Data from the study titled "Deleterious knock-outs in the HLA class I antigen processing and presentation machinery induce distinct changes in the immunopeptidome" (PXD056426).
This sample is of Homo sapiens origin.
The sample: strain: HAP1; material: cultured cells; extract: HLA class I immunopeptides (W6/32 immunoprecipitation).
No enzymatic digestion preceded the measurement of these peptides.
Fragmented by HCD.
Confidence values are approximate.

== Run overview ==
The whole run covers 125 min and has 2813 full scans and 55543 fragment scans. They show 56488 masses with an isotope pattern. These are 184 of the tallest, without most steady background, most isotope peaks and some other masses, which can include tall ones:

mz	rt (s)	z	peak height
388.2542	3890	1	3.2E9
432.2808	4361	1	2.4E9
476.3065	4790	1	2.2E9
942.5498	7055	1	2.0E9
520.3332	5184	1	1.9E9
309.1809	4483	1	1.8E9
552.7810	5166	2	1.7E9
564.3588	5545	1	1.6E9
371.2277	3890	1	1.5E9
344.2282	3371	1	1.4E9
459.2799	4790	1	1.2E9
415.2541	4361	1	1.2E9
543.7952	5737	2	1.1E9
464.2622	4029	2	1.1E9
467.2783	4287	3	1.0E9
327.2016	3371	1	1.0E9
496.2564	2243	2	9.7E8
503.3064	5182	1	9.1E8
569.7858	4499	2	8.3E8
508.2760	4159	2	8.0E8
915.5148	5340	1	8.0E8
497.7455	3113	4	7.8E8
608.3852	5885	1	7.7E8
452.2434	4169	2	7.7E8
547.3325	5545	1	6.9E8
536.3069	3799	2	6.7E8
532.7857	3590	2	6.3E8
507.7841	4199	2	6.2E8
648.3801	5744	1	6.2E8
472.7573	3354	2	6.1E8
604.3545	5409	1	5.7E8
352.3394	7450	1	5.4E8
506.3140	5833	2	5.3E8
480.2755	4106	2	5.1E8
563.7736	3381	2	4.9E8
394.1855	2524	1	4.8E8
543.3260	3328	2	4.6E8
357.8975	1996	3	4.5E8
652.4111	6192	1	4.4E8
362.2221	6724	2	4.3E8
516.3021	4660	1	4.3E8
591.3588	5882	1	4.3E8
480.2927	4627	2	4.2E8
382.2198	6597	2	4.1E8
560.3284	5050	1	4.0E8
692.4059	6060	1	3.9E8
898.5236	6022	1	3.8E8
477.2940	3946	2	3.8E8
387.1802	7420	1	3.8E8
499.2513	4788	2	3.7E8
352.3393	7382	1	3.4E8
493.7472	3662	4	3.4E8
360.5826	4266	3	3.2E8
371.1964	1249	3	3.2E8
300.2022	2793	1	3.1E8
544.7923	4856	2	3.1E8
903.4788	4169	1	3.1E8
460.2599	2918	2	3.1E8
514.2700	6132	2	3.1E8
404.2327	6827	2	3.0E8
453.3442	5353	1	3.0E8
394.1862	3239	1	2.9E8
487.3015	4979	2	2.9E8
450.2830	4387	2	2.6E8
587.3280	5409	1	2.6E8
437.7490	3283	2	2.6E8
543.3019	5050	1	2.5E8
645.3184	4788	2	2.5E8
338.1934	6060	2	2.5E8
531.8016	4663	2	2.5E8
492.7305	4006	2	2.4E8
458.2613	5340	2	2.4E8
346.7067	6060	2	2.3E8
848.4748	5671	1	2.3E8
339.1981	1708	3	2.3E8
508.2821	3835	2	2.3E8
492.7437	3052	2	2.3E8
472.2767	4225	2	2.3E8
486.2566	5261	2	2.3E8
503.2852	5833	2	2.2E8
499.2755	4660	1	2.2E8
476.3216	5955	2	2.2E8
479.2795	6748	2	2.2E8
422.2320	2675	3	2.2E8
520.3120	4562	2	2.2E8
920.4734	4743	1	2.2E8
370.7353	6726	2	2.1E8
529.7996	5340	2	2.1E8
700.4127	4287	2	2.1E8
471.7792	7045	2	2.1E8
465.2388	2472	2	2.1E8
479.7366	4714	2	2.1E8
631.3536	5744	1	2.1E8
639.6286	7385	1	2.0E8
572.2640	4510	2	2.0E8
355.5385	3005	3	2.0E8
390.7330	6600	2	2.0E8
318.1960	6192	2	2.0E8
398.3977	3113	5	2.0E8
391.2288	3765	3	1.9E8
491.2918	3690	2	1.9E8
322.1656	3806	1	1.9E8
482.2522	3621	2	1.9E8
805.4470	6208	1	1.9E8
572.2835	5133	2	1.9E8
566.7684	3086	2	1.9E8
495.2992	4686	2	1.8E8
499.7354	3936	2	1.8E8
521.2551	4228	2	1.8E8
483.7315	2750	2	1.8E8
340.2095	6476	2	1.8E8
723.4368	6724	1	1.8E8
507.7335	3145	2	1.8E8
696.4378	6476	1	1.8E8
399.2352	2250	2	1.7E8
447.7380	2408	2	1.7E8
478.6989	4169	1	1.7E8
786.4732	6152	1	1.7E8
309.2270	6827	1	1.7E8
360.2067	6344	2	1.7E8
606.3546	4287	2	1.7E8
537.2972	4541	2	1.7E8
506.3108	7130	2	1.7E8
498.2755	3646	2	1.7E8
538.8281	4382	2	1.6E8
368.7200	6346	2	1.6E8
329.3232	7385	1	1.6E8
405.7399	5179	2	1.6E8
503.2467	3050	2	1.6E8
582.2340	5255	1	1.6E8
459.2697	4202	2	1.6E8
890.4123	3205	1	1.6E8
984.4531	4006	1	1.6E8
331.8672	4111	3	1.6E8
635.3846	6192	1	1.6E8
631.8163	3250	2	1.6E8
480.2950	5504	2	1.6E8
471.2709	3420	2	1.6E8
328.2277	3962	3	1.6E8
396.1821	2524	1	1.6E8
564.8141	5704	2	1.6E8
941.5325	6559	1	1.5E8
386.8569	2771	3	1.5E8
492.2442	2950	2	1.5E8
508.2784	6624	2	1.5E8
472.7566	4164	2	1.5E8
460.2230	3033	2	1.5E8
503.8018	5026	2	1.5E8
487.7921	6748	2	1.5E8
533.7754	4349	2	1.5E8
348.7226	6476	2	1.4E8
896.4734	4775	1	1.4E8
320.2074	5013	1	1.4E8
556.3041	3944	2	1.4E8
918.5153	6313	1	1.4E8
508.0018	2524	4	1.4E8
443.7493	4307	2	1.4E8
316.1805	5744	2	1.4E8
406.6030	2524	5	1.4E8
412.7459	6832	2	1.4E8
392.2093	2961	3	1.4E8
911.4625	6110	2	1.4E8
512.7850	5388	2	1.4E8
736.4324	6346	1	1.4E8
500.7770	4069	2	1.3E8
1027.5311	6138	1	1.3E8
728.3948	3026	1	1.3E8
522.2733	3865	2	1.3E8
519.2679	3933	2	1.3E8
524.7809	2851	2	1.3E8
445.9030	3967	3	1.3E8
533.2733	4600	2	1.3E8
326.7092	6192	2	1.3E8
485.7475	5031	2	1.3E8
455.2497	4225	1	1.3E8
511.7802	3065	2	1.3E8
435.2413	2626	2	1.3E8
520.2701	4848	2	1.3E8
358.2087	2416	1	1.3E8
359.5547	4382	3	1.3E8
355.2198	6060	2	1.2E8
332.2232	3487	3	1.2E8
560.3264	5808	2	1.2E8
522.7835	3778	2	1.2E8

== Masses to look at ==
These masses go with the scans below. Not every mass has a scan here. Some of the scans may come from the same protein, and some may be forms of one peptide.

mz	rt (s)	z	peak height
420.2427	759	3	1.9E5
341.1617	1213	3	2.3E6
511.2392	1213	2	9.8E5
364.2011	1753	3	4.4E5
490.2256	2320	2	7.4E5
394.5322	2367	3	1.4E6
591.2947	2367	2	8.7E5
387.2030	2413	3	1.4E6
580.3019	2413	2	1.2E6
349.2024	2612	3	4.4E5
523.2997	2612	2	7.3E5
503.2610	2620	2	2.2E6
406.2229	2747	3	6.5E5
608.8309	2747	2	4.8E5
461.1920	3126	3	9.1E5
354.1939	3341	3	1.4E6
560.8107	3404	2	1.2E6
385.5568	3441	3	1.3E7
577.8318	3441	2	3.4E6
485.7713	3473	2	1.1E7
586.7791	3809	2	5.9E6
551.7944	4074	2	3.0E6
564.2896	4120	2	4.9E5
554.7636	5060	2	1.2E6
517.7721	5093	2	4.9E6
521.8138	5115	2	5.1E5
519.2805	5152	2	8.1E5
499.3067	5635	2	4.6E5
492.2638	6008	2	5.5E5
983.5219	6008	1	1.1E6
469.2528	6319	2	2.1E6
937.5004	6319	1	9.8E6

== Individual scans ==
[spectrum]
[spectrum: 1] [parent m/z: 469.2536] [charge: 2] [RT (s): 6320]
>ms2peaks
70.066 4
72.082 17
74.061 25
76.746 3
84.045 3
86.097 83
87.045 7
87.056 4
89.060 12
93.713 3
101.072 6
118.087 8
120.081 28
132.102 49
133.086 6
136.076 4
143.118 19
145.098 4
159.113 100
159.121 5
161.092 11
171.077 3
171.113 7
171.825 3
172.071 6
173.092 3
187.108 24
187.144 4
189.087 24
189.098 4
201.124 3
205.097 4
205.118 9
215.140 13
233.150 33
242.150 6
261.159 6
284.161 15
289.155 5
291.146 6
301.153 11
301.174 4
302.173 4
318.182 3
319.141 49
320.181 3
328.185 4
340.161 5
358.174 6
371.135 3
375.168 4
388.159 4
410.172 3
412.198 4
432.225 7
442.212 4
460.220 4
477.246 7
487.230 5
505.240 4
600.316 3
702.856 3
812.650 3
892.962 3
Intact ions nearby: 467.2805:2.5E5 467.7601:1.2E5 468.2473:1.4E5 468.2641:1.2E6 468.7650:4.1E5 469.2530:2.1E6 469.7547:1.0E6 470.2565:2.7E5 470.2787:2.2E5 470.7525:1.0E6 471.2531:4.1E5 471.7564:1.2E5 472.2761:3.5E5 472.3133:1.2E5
Sequences that fit: {"SVNGFISTL": "secure"}
Assigned peaks:
* 72.082 = Imm-V
* 74.061 = Imm-T
* 86.097 = Imm-L/I
* 87.056 = Imm-N
* 120.081 = Imm-F
* 132.102 = y1
* 159.113 = a2
* 161.092 = int(ST-CO)
* 171.077 = int(ST-H2O)
* 172.071 = int(NG)
* 187.108 = b2
* 189.087 = int(ST)
* 201.124 = int(IS)
* 205.097 = int(GF)
* 215.140 = y2-H2O
* 233.150 = y2
* 261.159 = int(FI)
* 301.153 = b3
* 302.173 = y3-H2O
* 318.182 = int(GFI)
* 319.141 = int(NGF)
* 320.181 = y3
* 340.161 = b4-H2O
* 358.174 = b4
* 432.225 = int(NGFI)
* 477.246 = a5
* 487.230 = b5-H2O
* 505.240 = b5
* 600.316 = b6-H2O

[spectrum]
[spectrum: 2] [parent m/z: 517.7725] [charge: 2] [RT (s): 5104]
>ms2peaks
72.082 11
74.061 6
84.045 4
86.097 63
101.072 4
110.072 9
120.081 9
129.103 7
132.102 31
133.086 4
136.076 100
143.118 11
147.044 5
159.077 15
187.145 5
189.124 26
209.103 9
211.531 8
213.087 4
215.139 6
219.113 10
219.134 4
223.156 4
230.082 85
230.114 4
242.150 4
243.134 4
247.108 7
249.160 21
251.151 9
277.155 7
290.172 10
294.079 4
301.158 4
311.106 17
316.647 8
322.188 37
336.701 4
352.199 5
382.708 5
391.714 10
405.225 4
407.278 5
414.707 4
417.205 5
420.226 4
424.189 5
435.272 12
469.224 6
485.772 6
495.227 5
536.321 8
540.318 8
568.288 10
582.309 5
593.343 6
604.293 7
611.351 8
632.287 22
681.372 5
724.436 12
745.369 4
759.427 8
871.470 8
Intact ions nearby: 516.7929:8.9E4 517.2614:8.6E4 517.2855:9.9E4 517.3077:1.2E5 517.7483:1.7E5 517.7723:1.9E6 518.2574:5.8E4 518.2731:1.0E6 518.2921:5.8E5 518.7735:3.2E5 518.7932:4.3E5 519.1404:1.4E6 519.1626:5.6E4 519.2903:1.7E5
Sequences that fit: {"YM[+15.9949]IAHITGL": "secure"}
Assigned peaks:
* 74.061 = Imm-T
* 86.097 = Imm-L/I
* 110.072 = Imm-H
* 132.102 = y1
* 136.076 = Imm-Y
* 159.077 = int(TG)
* 187.145 = int(IT-CO)
* 189.124 = y2
* 209.103 = int(AH)
* 215.139 = int(IT)
* 223.156 = int(HI-CO)
* 247.108 = b2-CH4SO
* 251.151 = int(HI)
* 290.172 = y3
* 311.106 = b2
* 316.647 = b5++
* 322.188 = int(IAH)
* 352.199 = int(HIT)
* 414.707 = b7-H2O++
* 424.189 = b3
* 435.272 = int(IAHI)
* 469.224 = int(M[+15.9949]IAH)
* 485.772 = prec-CH4SO++
* 495.227 = b4
* 540.318 = y5
* 568.288 = b5-CH4SO
* 593.343 = y6-H2O
* 604.293 = a5
* 611.351 = y6
* 632.287 = b5
* 681.372 = b6-CH4SO
* 724.436 = y7
* 745.369 = b6
* 871.470 = y8

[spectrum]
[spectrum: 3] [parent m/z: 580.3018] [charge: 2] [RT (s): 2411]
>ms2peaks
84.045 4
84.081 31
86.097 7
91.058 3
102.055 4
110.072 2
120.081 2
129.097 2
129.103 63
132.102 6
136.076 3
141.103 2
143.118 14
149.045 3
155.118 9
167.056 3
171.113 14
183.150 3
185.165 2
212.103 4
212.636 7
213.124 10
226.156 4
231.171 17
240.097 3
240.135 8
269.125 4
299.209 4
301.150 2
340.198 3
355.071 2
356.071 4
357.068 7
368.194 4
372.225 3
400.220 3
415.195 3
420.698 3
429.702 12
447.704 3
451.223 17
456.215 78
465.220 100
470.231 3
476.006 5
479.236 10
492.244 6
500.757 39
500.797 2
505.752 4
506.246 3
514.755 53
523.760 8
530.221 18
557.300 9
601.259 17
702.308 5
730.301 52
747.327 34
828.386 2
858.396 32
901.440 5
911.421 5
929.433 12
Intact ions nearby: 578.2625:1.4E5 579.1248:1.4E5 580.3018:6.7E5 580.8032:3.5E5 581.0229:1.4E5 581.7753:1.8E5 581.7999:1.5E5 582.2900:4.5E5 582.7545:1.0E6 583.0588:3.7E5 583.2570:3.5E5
Sequences that fit: {"REEDAEKAVI": "secure"}
Assigned peaks:
* 84.045 = Imm-E-H2O
* 84.081 = Imm-K-NH3
* 86.097 = Imm-L/I
* 102.055 = Imm-E
* 132.102 = y1
* 143.118 = int(AV-CO)
* 171.113 = int(AV)
* 231.171 = y2
* 269.125 = b2-NH3
* 299.209 = int(KAV)
* 400.220 = int(AEKA)
* 415.195 = b3
* 420.698 = b7-H2O++
* 429.702 = b7++
* 456.215 = b8-H2O++
* 465.220 = b8++
* 505.752 = b9-H2O++
* 506.246 = b9-NH3++
* 514.755 = b9++
* 530.221 = b4
* 601.259 = b5
* 702.308 = a6
* 730.301 = b6
* 858.396 = b7
* 901.440 = a8
* 911.421 = b8-H2O
* 929.433 = b8

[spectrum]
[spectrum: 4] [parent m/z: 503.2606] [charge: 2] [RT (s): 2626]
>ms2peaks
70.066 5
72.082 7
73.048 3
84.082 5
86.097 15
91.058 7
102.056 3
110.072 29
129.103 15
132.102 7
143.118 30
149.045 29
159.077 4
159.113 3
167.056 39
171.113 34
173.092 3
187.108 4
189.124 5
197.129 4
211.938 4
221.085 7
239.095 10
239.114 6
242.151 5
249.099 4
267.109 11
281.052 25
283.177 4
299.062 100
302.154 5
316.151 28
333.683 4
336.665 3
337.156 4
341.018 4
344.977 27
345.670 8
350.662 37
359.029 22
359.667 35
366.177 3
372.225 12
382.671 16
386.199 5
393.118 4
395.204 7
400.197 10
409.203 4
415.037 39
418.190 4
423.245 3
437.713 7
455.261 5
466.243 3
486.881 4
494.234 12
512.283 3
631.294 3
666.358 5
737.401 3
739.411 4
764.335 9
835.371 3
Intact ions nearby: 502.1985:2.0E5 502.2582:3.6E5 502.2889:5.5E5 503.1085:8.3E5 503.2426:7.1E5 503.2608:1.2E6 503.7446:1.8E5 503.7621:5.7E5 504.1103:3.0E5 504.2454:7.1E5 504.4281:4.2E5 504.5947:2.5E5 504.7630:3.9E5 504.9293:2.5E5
Sequences that fit: {"HEAGVHSVGL": "secure"}
Assigned peaks:
* 72.082 = Imm-V
* 86.097 = Imm-L/I
* 102.056 = Imm-E
* 110.072 = Imm-H
* 132.102 = y1
* 171.113 = y2-H2O
* 189.124 = y2
* 239.114 = a2
* 249.099 = b2-H2O
* 267.109 = b2
* 316.151 = b6++
* 350.662 = b7-H2O++
* 359.667 = b7++
* 400.197 = b8-H2O++
* 409.203 = b8++
* 437.713 = b9++
* 466.243 = a5
* 494.234 = b5
* 512.283 = y5
* 631.294 = b6
* 739.411 = y8

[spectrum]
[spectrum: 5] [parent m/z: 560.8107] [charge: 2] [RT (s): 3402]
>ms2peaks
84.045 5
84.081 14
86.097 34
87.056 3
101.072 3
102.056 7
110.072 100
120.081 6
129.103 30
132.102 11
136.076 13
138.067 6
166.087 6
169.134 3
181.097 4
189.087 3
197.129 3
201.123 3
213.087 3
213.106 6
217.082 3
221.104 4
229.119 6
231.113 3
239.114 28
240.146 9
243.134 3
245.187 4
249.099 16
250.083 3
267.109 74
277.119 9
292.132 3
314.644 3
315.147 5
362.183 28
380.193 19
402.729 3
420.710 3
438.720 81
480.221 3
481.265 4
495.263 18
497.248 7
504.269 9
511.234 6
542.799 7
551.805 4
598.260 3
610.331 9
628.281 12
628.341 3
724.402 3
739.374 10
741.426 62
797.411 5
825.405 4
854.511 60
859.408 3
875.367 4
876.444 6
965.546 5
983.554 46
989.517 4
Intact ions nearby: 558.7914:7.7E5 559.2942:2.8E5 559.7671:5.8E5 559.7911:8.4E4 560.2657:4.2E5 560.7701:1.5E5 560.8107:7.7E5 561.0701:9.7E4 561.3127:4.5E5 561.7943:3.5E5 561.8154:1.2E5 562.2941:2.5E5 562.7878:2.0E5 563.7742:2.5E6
Sequences that fit: {"HEIPRQDIL": "secure"}
Assigned peaks:
* 84.045 = Imm-E-H2O
* 86.097 = Imm-L/I
* 101.072 = Imm-Q
* 102.056 = Imm-E
* 110.072 = Imm-H
* 132.102 = y1
* 201.123 = int(DI-CO)
* 229.119 = int(DI)
* 239.114 = a2
* 243.134 = int(EI)
* 245.187 = y2
* 249.099 = b2-H2O
* 267.109 = b2
* 362.183 = b3-H2O
* 380.193 = b3
* 438.720 = b7++
* 495.263 = b8++
* 497.248 = int(PRQD)
* 551.805 = prec-H2O++
* 610.331 = int(PRQDI)
* 724.402 = y6-NH3
* 741.426 = y6
* 854.511 = y7
* 859.408 = b7-NH3
* 965.546 = y8-H2O
* 983.554 = y8
* 989.517 = b8

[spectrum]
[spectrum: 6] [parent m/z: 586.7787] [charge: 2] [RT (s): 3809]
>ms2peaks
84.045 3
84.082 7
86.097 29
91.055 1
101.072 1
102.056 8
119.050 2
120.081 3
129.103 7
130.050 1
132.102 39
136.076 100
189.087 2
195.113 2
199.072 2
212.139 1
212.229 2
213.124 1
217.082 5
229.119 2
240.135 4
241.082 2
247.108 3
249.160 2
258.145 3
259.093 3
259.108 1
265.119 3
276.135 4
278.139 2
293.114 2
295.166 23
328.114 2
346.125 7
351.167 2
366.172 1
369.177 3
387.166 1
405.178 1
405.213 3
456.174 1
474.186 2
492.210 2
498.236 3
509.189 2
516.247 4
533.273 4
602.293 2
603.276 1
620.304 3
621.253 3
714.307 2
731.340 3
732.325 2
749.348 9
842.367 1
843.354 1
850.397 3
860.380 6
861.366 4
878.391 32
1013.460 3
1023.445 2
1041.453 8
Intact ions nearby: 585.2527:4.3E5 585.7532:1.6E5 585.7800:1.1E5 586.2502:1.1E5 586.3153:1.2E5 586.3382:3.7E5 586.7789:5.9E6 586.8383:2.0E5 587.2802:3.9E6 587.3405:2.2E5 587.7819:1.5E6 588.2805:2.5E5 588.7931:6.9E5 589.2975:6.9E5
Sequences that fit: {"KEFQSEEYL": "secure"}
Assigned peaks:
* 84.045 = Imm-E-H2O
* 84.082 = Imm-K-NH3
* 86.097 = Imm-L/I
* 101.072 = Imm-Q
* 102.056 = Imm-E
* 120.081 = Imm-F
* 132.102 = y1
* 136.076 = Imm-Y
* 189.087 = int(SE-CO)
* 199.072 = int(SE-H2O)
* 217.082 = int(SE)
* 240.135 = b2-H2O
* 241.082 = int(EE-H2O)
* 258.145 = b2
* 259.093 = int(EE)
* 265.119 = int(EY-CO)
* 276.135 = int(FQ)
* 293.114 = int(EY)
* 295.166 = y2
* 328.114 = int(SEE-H2O)
* 346.125 = int(SEE)
* 366.172 = b6-H2O++
* 387.166 = int(EFQ-H2O)
* 405.178 = int(EFQ)
* 405.213 = b3
* 474.186 = int(QSEE)
* 492.210 = int(EFQS)
* 509.189 = int(SEEY)
* 516.247 = b4-NH3
* 533.273 = b4
* 602.293 = b5-H2O
* 603.276 = b5-NH3
* 620.304 = b5
* 731.340 = b6-H2O
* 732.325 = b6-NH3
* 749.348 = b6
* 850.397 = a7
* 860.380 = b7-H2O
* 861.366 = b7-NH3
* 878.391 = b7
* 1013.460 = a8
* 1023.445 = b8-H2O
* 1041.453 = b8

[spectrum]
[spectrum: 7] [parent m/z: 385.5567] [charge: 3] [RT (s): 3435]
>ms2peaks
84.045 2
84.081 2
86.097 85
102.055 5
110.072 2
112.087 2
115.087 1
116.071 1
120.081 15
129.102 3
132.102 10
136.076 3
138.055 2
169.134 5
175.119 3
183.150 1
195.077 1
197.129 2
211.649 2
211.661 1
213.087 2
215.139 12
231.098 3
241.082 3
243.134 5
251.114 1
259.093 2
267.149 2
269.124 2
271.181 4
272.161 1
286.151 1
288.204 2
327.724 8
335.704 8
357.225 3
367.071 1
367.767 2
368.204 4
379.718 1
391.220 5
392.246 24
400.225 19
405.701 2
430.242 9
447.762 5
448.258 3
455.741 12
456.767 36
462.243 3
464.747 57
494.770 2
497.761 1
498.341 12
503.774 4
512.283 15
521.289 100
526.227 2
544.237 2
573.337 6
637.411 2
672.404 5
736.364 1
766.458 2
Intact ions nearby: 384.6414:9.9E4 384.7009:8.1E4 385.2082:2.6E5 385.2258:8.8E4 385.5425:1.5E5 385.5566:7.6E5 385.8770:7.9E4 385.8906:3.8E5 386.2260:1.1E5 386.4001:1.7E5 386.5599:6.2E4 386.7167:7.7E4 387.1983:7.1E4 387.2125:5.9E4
Sequences that fit: {"IEEERPIRL": "secure"}
Assigned peaks:
* 84.045 = Imm-E-H2O
* 86.097 = Imm-L/I
* 102.055 = Imm-E
* 112.087 = Imm-R-NH3
* 132.102 = y1
* 215.139 = a2
* 231.098 = int(EE-CO)
* 241.082 = int(EE-H2O)
* 243.134 = b2
* 259.093 = int(EE)
* 271.181 = y2-NH3
* 286.151 = int(ER)
* 288.204 = y2
* 327.724 = y5++
* 392.246 = y6++
* 447.762 = y7-H2O++
* 448.258 = y7-NH3++
* 456.767 = y7++
* 498.341 = y4
* 503.774 = b8-NH3++
* 512.283 = b8++
* 521.289 = y8++
* 544.237 = int(EEER)
* 637.411 = y5-NH3
* 736.364 = b6-H2O
* 766.458 = y6-NH3

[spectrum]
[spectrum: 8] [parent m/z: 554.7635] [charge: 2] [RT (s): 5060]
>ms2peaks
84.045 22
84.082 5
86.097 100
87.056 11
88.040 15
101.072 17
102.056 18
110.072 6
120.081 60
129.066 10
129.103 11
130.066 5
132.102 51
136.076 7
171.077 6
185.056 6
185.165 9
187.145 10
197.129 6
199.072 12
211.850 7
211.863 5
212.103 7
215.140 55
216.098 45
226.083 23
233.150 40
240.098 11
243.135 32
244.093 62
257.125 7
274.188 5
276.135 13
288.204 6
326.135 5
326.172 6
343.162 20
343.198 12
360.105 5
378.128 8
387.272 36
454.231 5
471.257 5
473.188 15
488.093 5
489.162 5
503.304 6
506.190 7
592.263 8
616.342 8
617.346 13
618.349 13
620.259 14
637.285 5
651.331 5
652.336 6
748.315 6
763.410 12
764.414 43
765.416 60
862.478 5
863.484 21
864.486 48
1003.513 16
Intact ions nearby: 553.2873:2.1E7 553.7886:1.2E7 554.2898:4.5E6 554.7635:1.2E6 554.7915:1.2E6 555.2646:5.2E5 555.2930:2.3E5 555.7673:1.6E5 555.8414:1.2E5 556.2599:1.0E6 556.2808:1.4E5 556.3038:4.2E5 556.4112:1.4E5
Sequences that fit: {"LEDDFQQTL": "secure"}
Assigned peaks:
* 84.045 = Imm-E-H2O
* 86.097 = Imm-L/I
* 88.040 = Imm-D
* 101.072 = Imm-Q
* 102.056 = Imm-E
* 120.081 = Imm-F
* 132.102 = y1
* 215.140 = a2
* 233.150 = y2
* 243.135 = b2
* 343.198 = y3-H2O
* 360.105 = int(EDD)
* 378.128 = int(DDF)
* 471.257 = y4-H2O
* 473.188 = b4
* 506.190 = int(DDFQ)
* 592.263 = a5
* 620.259 = b5
* 748.315 = b6
Apparently also in the isolation window: NEVFNDVRL/2 at m/z 553.29, with b2 244.093, y2 288.204, b3 343.162, y3 387.272, y5 616.342, y6 763.410, y7 862.478

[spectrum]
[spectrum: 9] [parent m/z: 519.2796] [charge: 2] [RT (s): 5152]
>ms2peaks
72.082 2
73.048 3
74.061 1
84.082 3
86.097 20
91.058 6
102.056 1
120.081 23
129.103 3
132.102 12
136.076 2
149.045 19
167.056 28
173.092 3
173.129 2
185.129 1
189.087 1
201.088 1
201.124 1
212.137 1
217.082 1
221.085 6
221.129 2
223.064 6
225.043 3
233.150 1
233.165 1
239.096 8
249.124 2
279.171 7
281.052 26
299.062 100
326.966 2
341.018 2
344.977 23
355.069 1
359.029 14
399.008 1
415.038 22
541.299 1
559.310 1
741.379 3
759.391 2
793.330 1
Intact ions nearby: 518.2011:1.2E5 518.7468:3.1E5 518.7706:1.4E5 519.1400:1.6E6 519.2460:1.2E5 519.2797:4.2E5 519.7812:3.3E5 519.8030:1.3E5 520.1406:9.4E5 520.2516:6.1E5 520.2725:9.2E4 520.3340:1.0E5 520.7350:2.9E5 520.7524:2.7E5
Sequences that fit: {"AEKESLTFL": "probable"}
Assigned peaks:
* 74.061 = Imm-T
* 84.082 = Imm-K-NH3
* 86.097 = Imm-L/I
* 102.056 = Imm-E
* 120.081 = Imm-F
* 132.102 = y1
* 173.092 = a2
* 201.088 = b2
* 279.171 = y2
* 741.379 = b7-H2O
* 759.391 = b7

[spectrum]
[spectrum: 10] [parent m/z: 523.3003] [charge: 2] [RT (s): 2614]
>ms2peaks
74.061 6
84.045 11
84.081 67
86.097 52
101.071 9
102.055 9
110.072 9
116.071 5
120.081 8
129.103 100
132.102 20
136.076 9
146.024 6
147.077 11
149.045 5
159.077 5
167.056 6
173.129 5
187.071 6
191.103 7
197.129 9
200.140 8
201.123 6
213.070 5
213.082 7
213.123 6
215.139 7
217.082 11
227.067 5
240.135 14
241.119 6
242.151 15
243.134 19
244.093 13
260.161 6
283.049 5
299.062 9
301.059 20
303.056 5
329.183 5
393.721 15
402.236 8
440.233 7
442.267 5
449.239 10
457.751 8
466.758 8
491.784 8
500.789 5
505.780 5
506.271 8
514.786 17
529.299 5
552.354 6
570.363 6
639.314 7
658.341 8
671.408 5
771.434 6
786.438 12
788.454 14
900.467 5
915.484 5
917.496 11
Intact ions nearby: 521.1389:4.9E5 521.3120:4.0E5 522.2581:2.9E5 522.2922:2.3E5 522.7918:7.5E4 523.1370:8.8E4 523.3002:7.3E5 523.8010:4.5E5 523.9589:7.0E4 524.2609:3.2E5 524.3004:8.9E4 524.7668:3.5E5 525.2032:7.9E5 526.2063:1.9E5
Sequences that fit: {"KEAKLTDQL": "secure"}
Assigned peaks:
* 74.061 = Imm-T
* 84.045 = Imm-E-H2O
* 84.081 = Imm-K-NH3
* 86.097 = Imm-L/I
* 101.071 = Imm-Q
* 102.055 = Imm-E
* 132.102 = y1
* 240.135 = b2-H2O
* 241.119 = b2-NH3
* 242.151 = y2-H2O
* 243.134 = y2-NH3
* 260.161 = y2
* 329.183 = b3
* 393.721 = b7++
* 442.267 = int(EAKL)
* 449.239 = b8-NH3++
* 457.751 = b8++
* 514.786 = prec-NH3++
* 552.354 = b5-H2O
* 570.363 = b5
* 671.408 = b6
* 771.434 = y7-NH3
* 786.438 = b7
* 788.454 = y7
* 900.467 = y8-NH3
* 917.496 = y8

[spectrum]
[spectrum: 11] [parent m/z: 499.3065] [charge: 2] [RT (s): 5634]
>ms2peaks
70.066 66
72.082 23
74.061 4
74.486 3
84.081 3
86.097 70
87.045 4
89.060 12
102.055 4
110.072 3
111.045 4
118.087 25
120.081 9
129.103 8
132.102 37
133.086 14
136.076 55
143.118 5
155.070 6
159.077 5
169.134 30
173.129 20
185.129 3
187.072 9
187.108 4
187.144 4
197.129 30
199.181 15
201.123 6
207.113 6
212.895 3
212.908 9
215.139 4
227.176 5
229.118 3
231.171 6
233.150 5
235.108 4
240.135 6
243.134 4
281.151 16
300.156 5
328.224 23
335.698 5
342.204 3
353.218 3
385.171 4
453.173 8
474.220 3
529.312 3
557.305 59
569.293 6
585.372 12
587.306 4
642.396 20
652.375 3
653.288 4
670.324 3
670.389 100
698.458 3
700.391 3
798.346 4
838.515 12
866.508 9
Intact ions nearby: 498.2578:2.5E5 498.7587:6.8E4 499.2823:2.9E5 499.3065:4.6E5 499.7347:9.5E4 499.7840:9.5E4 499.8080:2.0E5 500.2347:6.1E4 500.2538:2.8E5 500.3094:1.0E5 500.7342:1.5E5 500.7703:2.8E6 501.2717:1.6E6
Sequences that fit: {"SLNKNIPVI": "probable", "TLLREGPVL": "outside chance"}
Different peptides fit this precursor.
Assigned peaks (first sequence):
* 70.066 = Imm-P
* 72.082 = Imm-V
* 84.081 = Imm-K-NH3
* 86.097 = Imm-L/I
* 132.102 = y1
* 169.134 = int(PV-CO)
* 173.129 = a2
* 197.129 = int(PV)
* 201.123 = b2
* 231.171 = y2
* 328.224 = y3
* 335.698 = b6++
* 529.312 = a5
* 557.305 = b5
* 642.396 = a6
* 652.375 = b6-H2O
* 670.389 = b6
* 838.515 = a8
* 866.508 = b8

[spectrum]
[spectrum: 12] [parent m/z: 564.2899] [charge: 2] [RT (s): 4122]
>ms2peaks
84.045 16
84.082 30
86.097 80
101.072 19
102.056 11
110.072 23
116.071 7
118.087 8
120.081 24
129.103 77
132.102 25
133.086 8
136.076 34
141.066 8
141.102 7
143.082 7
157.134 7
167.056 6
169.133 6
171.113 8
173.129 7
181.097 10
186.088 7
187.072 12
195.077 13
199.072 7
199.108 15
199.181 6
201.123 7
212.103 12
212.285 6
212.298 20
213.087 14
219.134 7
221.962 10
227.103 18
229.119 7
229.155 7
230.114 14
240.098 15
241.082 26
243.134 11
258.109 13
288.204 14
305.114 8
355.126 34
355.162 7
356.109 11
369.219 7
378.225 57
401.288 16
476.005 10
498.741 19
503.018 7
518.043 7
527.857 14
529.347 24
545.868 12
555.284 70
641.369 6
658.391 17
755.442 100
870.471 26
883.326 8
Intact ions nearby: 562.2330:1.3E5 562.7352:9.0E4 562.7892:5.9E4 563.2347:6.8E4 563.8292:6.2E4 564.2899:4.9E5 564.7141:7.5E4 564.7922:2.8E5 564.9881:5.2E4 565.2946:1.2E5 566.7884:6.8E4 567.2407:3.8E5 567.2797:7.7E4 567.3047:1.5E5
Sequences that fit: {"QEDPEQLRL": "secure"}
Assigned peaks:
* 84.045 = Imm-E-H2O
* 86.097 = Imm-L/I
* 101.072 = a1
* 102.056 = Imm-E
* 132.102 = y1
* 199.108 = int(PE-CO)
* 213.087 = int(DP)
* 227.103 = int(PE)
* 230.114 = a2
* 240.098 = b2-H2O
* 241.082 = b2-NH3
* 258.109 = b2
* 288.204 = y2
* 355.126 = b3-H2O
* 355.162 = int(PEQ)
* 356.109 = b3-NH3
* 369.219 = y6-H2O++
* 378.225 = y6++
* 401.288 = y3
* 498.741 = b8++
* 529.347 = y4
* 555.284 = prec-H2O++
* 641.369 = y5-NH3
* 658.391 = y5
* 755.442 = y6
* 870.471 = y7

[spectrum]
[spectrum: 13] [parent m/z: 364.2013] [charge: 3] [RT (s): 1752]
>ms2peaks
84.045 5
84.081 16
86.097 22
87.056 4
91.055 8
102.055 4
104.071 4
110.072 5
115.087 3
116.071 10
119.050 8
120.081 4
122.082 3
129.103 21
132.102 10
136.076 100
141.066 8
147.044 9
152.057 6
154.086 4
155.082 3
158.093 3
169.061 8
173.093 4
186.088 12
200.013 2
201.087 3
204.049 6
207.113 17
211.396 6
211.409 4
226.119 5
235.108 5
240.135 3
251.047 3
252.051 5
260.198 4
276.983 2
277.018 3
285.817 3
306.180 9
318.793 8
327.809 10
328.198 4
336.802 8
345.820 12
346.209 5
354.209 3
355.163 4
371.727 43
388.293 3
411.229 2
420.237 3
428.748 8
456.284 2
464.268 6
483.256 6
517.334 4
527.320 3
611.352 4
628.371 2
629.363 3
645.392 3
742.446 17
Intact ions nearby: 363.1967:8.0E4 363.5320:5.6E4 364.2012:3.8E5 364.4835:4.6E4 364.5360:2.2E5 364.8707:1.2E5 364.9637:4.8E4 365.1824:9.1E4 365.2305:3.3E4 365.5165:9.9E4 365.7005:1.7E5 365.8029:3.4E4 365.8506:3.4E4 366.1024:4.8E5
Sequences that fit: {"YANPQEKKL": "secure"}
Assigned peaks:
* 84.045 = Imm-E-H2O
* 84.081 = Imm-K-NH3
* 86.097 = Imm-L/I
* 87.056 = Imm-N
* 102.055 = Imm-E
* 132.102 = y1
* 136.076 = Imm-Y
* 158.093 = int(AN-CO)
* 186.088 = int(AN)
* 207.113 = a2
* 226.119 = int(PQ)
* 235.108 = b2
* 260.198 = y2
* 355.163 = int(PQE)
* 371.727 = y6++
* 388.293 = y3
* 420.237 = y7-NH3++
* 428.748 = y7++
* 464.268 = y8++
* 483.256 = int(PQEK)
* 517.334 = y4
* 611.352 = int(PQEKK)
* 628.371 = y5-NH3
* 645.392 = y5
* 742.446 = y6

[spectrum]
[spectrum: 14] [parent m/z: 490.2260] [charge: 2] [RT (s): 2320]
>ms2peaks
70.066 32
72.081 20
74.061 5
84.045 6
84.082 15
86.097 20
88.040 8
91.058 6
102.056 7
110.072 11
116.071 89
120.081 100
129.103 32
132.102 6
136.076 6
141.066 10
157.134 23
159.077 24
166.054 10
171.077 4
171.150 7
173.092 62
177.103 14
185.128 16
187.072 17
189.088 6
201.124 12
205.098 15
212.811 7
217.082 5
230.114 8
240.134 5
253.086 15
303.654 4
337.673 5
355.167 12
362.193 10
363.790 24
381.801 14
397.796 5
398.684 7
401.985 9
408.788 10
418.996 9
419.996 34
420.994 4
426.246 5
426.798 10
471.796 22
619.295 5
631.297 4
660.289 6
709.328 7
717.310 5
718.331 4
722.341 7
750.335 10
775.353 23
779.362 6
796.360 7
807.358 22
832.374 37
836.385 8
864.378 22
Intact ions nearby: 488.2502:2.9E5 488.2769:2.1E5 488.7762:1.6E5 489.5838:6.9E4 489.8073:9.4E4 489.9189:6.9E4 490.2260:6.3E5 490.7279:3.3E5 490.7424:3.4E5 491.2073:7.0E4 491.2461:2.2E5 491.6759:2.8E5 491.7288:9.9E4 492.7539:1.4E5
Sequences that fit: {"FGGSRNMGGP": "secure"}
Assigned peaks:
* 70.066 = Imm-P
* 116.071 = y1
* 120.081 = Imm-F
* 173.092 = y2
* 177.103 = a2
* 205.098 = b2
* 230.114 = y3
* 619.295 = b6
* 631.297 = y6
* 718.331 = y7
* 722.341 = a7
* 750.335 = b7
* 775.353 = y8
* 779.362 = a8
* 807.358 = b8
* 832.374 = y9
* 836.385 = a9
* 864.378 = b9

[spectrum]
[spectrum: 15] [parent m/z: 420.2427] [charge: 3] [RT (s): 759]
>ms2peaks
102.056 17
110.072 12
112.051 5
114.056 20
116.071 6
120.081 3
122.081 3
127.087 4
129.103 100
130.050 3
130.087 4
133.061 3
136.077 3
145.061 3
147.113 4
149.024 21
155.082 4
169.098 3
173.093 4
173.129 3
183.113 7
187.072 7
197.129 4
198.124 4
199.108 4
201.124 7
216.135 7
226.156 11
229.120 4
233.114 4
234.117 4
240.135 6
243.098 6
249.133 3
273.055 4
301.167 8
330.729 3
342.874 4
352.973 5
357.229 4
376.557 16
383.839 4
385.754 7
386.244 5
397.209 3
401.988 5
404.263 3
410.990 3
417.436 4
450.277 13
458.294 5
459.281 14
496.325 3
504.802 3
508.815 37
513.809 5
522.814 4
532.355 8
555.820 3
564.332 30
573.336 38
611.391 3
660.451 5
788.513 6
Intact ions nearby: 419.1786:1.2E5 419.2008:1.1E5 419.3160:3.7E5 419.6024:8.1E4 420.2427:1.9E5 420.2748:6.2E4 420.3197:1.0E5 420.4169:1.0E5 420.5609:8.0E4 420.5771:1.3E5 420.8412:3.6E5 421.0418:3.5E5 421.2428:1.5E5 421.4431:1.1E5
Sequences that fit: {"[+42.0106]-AEVEQKKKRT": "secure"}
Assigned peaks:
* 102.056 = y1-H2O
* 114.056 = b1
* 243.098 = b2
* 330.729 = y5++
* 385.754 = y6-H2O++
* 404.263 = y3
* 450.277 = y7-H2O++
* 459.281 = y7++
* 508.815 = y8++
* 532.355 = y4
* 564.332 = y9-H2O++
* 573.336 = y9++
* 660.451 = y5
* 788.513 = y6

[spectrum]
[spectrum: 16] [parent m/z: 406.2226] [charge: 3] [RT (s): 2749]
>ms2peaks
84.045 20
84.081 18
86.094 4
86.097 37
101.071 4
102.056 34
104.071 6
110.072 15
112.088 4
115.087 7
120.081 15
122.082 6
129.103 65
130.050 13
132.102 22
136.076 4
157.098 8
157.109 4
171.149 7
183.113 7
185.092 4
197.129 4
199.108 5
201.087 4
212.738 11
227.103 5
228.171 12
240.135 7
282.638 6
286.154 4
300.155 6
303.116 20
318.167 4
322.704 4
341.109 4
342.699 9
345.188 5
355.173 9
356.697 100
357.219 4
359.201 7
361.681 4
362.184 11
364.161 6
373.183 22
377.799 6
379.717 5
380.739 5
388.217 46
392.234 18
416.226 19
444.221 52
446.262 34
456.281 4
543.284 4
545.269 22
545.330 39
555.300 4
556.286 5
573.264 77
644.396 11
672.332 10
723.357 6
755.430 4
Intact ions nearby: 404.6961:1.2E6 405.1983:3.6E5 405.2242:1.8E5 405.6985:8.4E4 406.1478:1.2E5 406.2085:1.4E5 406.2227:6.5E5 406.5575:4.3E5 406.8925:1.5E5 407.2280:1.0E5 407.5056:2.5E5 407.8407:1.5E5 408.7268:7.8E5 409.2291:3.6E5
Sequences that fit: {"RESAEVVKEGL": "secure"}
Assigned peaks:
* 84.045 = Imm-E-H2O
* 84.081 = Imm-K-NH3
* 86.097 = Imm-L/I
* 102.056 = Imm-E
* 112.088 = Imm-R-NH3
* 132.102 = y1
* 286.154 = b2
* 300.155 = y3-H2O
* 318.167 = y3
* 322.704 = y6++
* 345.188 = a3
* 355.173 = b3-H2O
* 373.183 = b3
* 416.226 = a4
* 444.221 = b4
* 446.262 = y4
* 456.281 = int(EVVK)
* 543.284 = b10++
* 545.269 = a5
* 545.330 = y5
* 573.264 = b5
* 644.396 = y6
* 672.332 = b6
* 755.430 = y7-H2O

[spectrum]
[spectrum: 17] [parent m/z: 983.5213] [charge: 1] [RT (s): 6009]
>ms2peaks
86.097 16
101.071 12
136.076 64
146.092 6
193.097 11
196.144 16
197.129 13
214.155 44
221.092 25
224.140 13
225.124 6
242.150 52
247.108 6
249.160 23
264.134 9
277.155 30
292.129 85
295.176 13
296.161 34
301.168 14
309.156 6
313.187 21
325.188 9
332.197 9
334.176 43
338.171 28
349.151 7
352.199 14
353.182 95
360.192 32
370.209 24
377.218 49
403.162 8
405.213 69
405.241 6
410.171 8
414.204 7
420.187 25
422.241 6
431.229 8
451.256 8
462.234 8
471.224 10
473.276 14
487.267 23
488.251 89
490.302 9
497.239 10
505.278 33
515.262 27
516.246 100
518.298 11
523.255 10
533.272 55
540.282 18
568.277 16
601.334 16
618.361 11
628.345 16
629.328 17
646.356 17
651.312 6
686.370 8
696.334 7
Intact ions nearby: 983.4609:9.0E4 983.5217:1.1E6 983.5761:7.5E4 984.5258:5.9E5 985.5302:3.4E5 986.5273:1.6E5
Sequences that fit: {"QIAGYLYGV": "secure"}
Assigned peaks:
* 86.097 = Imm-L/I
* 101.071 = a1
* 136.076 = Imm-Y
* 193.097 = int(GY-CO)
* 214.155 = a2
* 221.092 = int(GY)
* 242.150 = b2
* 249.160 = int(YL-CO)
* 277.155 = int(YL)
* 292.129 = int(AGY)
* 313.187 = b3
* 334.176 = int(GYL)
* 338.171 = y3
* 352.199 = b4-H2O
* 353.182 = b4-NH3
* 370.209 = b4
* 405.213 = int(IAGY)
* 451.256 = y4
* 497.239 = int(GYLY)
* 505.278 = a5
* 515.262 = b5-H2O
* 516.246 = b5-NH3
* 533.272 = b5
* 618.361 = a6
* 628.345 = b6-H2O
* 629.328 = b6-NH3
* 646.356 = b6

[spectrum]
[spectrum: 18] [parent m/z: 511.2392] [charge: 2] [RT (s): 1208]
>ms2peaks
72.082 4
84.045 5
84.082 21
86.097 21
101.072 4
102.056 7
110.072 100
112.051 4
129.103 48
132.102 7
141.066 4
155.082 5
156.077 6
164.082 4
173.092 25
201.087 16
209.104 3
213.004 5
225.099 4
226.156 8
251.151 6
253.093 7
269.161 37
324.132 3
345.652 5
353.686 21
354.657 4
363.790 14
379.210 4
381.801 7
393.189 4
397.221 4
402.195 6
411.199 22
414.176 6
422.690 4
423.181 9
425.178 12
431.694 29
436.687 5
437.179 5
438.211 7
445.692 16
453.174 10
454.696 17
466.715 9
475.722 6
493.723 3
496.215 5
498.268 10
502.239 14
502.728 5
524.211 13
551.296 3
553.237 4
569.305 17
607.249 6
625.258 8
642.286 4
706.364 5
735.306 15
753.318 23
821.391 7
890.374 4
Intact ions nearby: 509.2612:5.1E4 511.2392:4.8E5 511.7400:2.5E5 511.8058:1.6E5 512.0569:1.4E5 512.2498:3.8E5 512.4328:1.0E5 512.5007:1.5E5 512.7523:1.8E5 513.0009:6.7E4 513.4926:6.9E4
Sequences that fit: {"AEDHATQHL": "secure"}
Assigned peaks:
* 84.045 = Imm-E-H2O
* 86.097 = Imm-L/I
* 101.072 = Imm-Q
* 102.056 = Imm-E
* 110.072 = Imm-H
* 132.102 = y1
* 173.092 = a2
* 201.087 = b2
* 209.104 = int(HA)
* 225.099 = int(DH-CO)
* 251.151 = y2-H2O
* 253.093 = int(DH)
* 269.161 = y2
* 324.132 = int(DHA)
* 353.686 = y6++
* 379.210 = y3-H2O
* 397.221 = y3
* 402.195 = y7-H2O++
* 411.199 = y7++
* 425.178 = a4
* 436.687 = b8-H2O++
* 437.179 = b8-NH3++
* 438.211 = int(HATQ)
* 445.692 = b8++
* 453.174 = b4
* 466.715 = y8-H2O++
* 475.722 = y8++
* 496.215 = a5
* 498.268 = y4
* 502.239 = prec-H2O++
* 502.728 = prec-NH3++
* 524.211 = b5
* 551.296 = y5-H2O
* 569.305 = y5
* 607.249 = b6-H2O
* 625.258 = b6
* 706.364 = y6
* 735.306 = b7-H2O
* 753.318 = b7
* 821.391 = y7
* 890.374 = b8

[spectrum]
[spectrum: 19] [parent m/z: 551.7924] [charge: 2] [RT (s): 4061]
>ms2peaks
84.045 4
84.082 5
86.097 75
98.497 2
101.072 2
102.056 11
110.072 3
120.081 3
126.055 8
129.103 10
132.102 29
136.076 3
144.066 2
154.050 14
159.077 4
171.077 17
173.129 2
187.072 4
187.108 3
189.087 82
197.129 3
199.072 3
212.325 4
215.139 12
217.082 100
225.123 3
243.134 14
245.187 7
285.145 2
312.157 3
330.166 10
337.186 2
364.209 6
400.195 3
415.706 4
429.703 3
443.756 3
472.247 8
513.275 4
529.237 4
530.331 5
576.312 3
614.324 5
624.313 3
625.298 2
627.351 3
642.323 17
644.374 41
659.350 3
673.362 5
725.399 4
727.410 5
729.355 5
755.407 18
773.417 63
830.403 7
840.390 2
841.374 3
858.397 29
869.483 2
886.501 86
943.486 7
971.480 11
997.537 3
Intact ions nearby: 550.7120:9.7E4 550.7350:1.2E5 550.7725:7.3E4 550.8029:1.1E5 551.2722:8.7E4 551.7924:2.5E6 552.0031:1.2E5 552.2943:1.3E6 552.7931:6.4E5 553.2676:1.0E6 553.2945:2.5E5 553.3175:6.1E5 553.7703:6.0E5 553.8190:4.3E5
Sequences that fit: {"SELENRELL": "secure"}
Assigned peaks:
* 84.045 = Imm-E-H2O
* 86.097 = Imm-L/I
* 102.056 = Imm-E
* 132.102 = y1
* 189.087 = a2
* 199.072 = b2-H2O
* 215.139 = int(EL-CO)
* 217.082 = b2
* 225.123 = int(EL-H2O)
* 243.134 = int(EL)
* 245.187 = y2
* 312.157 = b3-H2O
* 330.166 = b3
* 400.195 = int(ENR)
* 429.703 = b7++
* 443.756 = y7++
* 513.275 = int(LENR)
* 529.237 = int(ENRE)
* 530.331 = y4
* 627.351 = y5-NH3
* 644.374 = y5
* 729.355 = b6
* 755.407 = y6-H2O
* 773.417 = y6
* 830.403 = a7
* 840.390 = b7-H2O
* 841.374 = b7-NH3
* 858.397 = b7
* 869.483 = y7-NH3
* 886.501 = y7
* 943.486 = a8
* 971.480 = b8
* 997.537 = y8-H2O

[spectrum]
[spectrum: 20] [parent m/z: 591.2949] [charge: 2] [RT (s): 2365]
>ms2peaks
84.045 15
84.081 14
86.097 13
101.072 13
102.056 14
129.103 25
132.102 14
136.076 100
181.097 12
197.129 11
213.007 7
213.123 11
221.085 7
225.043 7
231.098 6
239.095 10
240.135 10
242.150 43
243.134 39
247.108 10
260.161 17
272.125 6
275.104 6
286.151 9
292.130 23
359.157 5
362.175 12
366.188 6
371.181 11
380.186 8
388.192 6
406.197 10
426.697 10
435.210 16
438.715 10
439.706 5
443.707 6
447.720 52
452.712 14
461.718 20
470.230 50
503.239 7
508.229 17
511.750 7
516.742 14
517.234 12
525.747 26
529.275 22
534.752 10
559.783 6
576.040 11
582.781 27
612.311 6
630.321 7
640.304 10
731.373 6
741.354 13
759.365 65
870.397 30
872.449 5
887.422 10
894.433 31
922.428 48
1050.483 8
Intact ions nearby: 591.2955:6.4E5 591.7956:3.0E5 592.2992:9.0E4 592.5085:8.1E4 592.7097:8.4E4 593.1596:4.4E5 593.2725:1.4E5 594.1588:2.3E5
Sequences that fit: {"REKDTEYQL": "secure"}
Assigned peaks:
* 84.045 = Imm-E-H2O
* 84.081 = Imm-K-NH3
* 86.097 = Imm-L/I
* 101.072 = Imm-Q
* 102.056 = Imm-E
* 132.102 = y1
* 136.076 = Imm-Y
* 231.098 = int(TE)
* 242.150 = y2-H2O
* 243.134 = y2-NH3
* 260.161 = y2
* 286.151 = b2
* 292.130 = int(YQ)
* 371.181 = b6-H2O++
* 380.186 = b6++
* 406.197 = y3-NH3
* 452.712 = b7-H2O++
* 461.718 = b7++
* 516.742 = b8-H2O++
* 517.234 = b8-NH3++
* 525.747 = b8++
* 529.275 = b4
* 582.781 = prec-NH3++
* 612.311 = b5-H2O
* 630.321 = b5
* 731.373 = a6
* 741.354 = b6-H2O
* 759.365 = b6
* 894.433 = a7
* 922.428 = b7
* 1050.483 = b8

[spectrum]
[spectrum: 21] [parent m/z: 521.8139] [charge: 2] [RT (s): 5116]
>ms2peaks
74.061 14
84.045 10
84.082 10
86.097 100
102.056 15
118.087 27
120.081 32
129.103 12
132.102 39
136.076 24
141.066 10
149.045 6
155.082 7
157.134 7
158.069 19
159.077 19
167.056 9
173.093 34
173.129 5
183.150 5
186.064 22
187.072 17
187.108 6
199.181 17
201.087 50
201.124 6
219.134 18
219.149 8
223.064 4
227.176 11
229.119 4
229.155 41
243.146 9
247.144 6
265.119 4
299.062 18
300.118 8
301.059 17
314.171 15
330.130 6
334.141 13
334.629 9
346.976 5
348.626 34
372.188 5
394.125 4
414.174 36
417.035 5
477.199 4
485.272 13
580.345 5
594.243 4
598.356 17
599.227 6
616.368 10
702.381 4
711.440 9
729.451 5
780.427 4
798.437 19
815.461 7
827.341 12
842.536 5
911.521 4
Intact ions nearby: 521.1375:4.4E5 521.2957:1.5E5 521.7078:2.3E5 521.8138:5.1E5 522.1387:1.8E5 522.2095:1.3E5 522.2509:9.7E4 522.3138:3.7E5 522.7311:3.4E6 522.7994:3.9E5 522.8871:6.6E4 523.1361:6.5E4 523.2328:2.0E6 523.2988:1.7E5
Sequences that fit: {"AELLNKEIL": "secure"}
Assigned peaks:
* 84.045 = Imm-E-H2O
* 84.082 = Imm-K-NH3
* 86.097 = Imm-L/I
* 102.056 = Imm-E
* 132.102 = y1
* 173.093 = a2
* 201.087 = b2
* 227.176 = y2-H2O
* 314.171 = b3
* 372.188 = int(NKE)
* 485.272 = int(LNKE)
* 598.356 = y5-H2O
* 616.368 = y5
* 711.440 = y6-H2O
* 729.451 = y6
* 780.427 = b7-H2O
* 798.437 = b7
* 842.536 = y7
* 911.521 = b8

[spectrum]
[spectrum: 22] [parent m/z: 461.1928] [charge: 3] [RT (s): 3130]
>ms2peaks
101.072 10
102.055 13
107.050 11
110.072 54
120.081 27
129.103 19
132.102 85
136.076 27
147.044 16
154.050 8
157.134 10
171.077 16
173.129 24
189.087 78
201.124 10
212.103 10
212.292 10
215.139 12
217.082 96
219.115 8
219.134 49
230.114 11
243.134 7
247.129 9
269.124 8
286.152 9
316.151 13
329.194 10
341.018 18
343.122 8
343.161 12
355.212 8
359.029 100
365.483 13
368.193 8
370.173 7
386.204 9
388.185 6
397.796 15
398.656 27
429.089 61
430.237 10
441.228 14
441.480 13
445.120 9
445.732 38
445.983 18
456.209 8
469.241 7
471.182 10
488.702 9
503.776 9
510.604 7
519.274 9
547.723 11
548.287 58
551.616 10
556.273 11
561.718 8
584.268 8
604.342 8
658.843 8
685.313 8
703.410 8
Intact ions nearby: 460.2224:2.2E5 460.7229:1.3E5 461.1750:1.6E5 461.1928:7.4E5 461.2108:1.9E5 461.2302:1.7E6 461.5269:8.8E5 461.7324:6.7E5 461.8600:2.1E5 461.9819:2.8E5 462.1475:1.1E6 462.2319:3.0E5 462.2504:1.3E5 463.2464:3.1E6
Sequences that fit: not identified

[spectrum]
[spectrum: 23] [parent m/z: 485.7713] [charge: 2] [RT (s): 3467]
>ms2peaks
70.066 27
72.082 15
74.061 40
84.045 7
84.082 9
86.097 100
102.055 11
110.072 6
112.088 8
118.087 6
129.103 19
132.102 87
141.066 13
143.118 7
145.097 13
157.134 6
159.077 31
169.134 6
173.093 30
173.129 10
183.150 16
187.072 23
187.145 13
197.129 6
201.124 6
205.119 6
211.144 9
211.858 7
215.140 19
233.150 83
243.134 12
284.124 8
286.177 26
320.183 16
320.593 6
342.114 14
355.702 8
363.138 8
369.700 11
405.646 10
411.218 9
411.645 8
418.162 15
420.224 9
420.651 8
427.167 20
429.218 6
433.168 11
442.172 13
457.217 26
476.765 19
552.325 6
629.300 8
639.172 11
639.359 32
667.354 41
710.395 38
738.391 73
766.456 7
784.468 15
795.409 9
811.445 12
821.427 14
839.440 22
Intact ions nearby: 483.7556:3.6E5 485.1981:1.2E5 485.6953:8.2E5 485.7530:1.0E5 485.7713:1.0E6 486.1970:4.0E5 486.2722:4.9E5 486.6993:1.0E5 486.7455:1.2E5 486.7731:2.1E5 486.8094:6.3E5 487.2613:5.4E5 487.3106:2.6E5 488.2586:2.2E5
Sequences that fit: {"GENRPIATL": "secure"}
Assigned peaks:
* 70.066 = Imm-P
* 74.061 = Imm-T
* 84.045 = Imm-E-H2O
* 86.097 = Imm-L/I
* 102.055 = Imm-E
* 112.088 = Imm-R-NH3
* 132.102 = y1
* 145.097 = int(AT-CO)
* 159.077 = a2
* 173.093 = int(AT)
* 183.150 = int(PI-CO)
* 187.072 = b2
* 211.144 = int(PI)
* 215.140 = y2-H2O
* 233.150 = y2
* 286.177 = y3-H2O
* 369.700 = b7++
* 411.218 = b8-H2O++
* 420.224 = b8++
* 457.217 = b4
* 476.765 = prec-H2O++
* 639.359 = a6
* 667.354 = b6
* 710.395 = a7
* 738.391 = b7
* 766.456 = y7-H2O
* 784.468 = y7
* 811.445 = a8
* 821.427 = b8-H2O
* 839.440 = b8

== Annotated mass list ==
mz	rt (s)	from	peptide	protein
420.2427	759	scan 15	[+42.0106]-AEVEQKKKRT	RPS15
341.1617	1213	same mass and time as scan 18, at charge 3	AEDHATQHL	DNAAF5
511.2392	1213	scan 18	AEDHATQHL	DNAAF5
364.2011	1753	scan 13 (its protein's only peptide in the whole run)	YANPQEKKL	SEMA3E (rests on one peptide)
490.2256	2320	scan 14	FGGSRNMGGP	HNRNPA2B1
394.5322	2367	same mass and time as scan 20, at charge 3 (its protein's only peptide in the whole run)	REKDTEYQL	TBCK (rests on one peptide)
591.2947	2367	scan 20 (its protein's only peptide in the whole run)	REKDTEYQL	TBCK (rests on one peptide)
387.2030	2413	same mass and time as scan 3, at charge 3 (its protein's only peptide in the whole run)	REEDAEKAVI	U2AF1 (rests on one peptide)
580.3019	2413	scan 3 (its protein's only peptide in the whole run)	REEDAEKAVI	U2AF1 (rests on one peptide)
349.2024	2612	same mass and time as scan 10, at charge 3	KEAKLTDQL	CLTC (or a close relative)
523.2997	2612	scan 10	KEAKLTDQL	CLTC (or a close relative)
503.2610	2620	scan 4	HEAGVHSVGL	NUP88
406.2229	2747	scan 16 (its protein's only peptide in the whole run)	RESAEVVKEGL	TSPYL1 (rests on one peptide)
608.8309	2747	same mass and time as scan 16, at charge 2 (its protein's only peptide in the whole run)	RESAEVVKEGL	TSPYL1 (rests on one peptide)
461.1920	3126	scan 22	no label	-
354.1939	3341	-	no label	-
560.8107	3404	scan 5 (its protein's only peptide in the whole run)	HEIPRQDIL	NCOR1 (rests on one peptide)
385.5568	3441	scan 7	IEEERPIRL	ITPR3
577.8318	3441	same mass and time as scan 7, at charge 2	IEEERPIRL	ITPR3
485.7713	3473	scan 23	GENRPIATL	SIMC1
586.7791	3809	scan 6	KEFQSEEYL	TOPBP1
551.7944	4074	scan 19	SELENRELL	LZTFL1
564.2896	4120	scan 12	QEDPEQLRL	TAF4
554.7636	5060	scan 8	LEDDFQQTL	SIMC1
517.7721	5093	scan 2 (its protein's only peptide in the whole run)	YM[+15.9949]IAHITGL	TYMS (rests on one peptide)
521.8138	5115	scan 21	AELLNKEIL	LZTFL1
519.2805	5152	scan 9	AEKESLTFL	TOPBP1
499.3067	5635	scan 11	SLNKNIPVI	-
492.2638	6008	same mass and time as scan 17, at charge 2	QIAGYLYGV	PRPF8
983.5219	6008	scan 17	QIAGYLYGV	PRPF8
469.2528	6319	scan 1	SVNGFISTL	ITPR3 (or a close relative)
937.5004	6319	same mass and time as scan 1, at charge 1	SVNGFISTL	ITPR3 (or a close relative)

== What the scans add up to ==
- Scans 1 and 7: 2 peptides of Inositol 1,4,5-trisphosphate-gated calcium channel ITPR3 (ITPR3, Q14573). These scans cover residues 21-29 and 407-415 of its 2671 residues. 1 of the peptides could also come from a close relative.
- Scans 6 and 9: 2 peptides of DNA topoisomerase 2-binding protein 1 (TOPBP1, Q92547). These scans cover residues 31-39 and 659-667 of its 1522 residues.
- Scans 8 and 23: 2 peptides of SUMO-interacting motif-containing protein 1 (SIMC1, Q8NDZ2). These scans cover residues 53-61 and 577-585 of its 872 residues.
- Scans 19 and 21: 2 peptides of Leucine zipper transcription factor-like protein 1 (LZTFL1, Q9NQ48). These scans cover residues 103-111 and 147-155 of its 299 residues.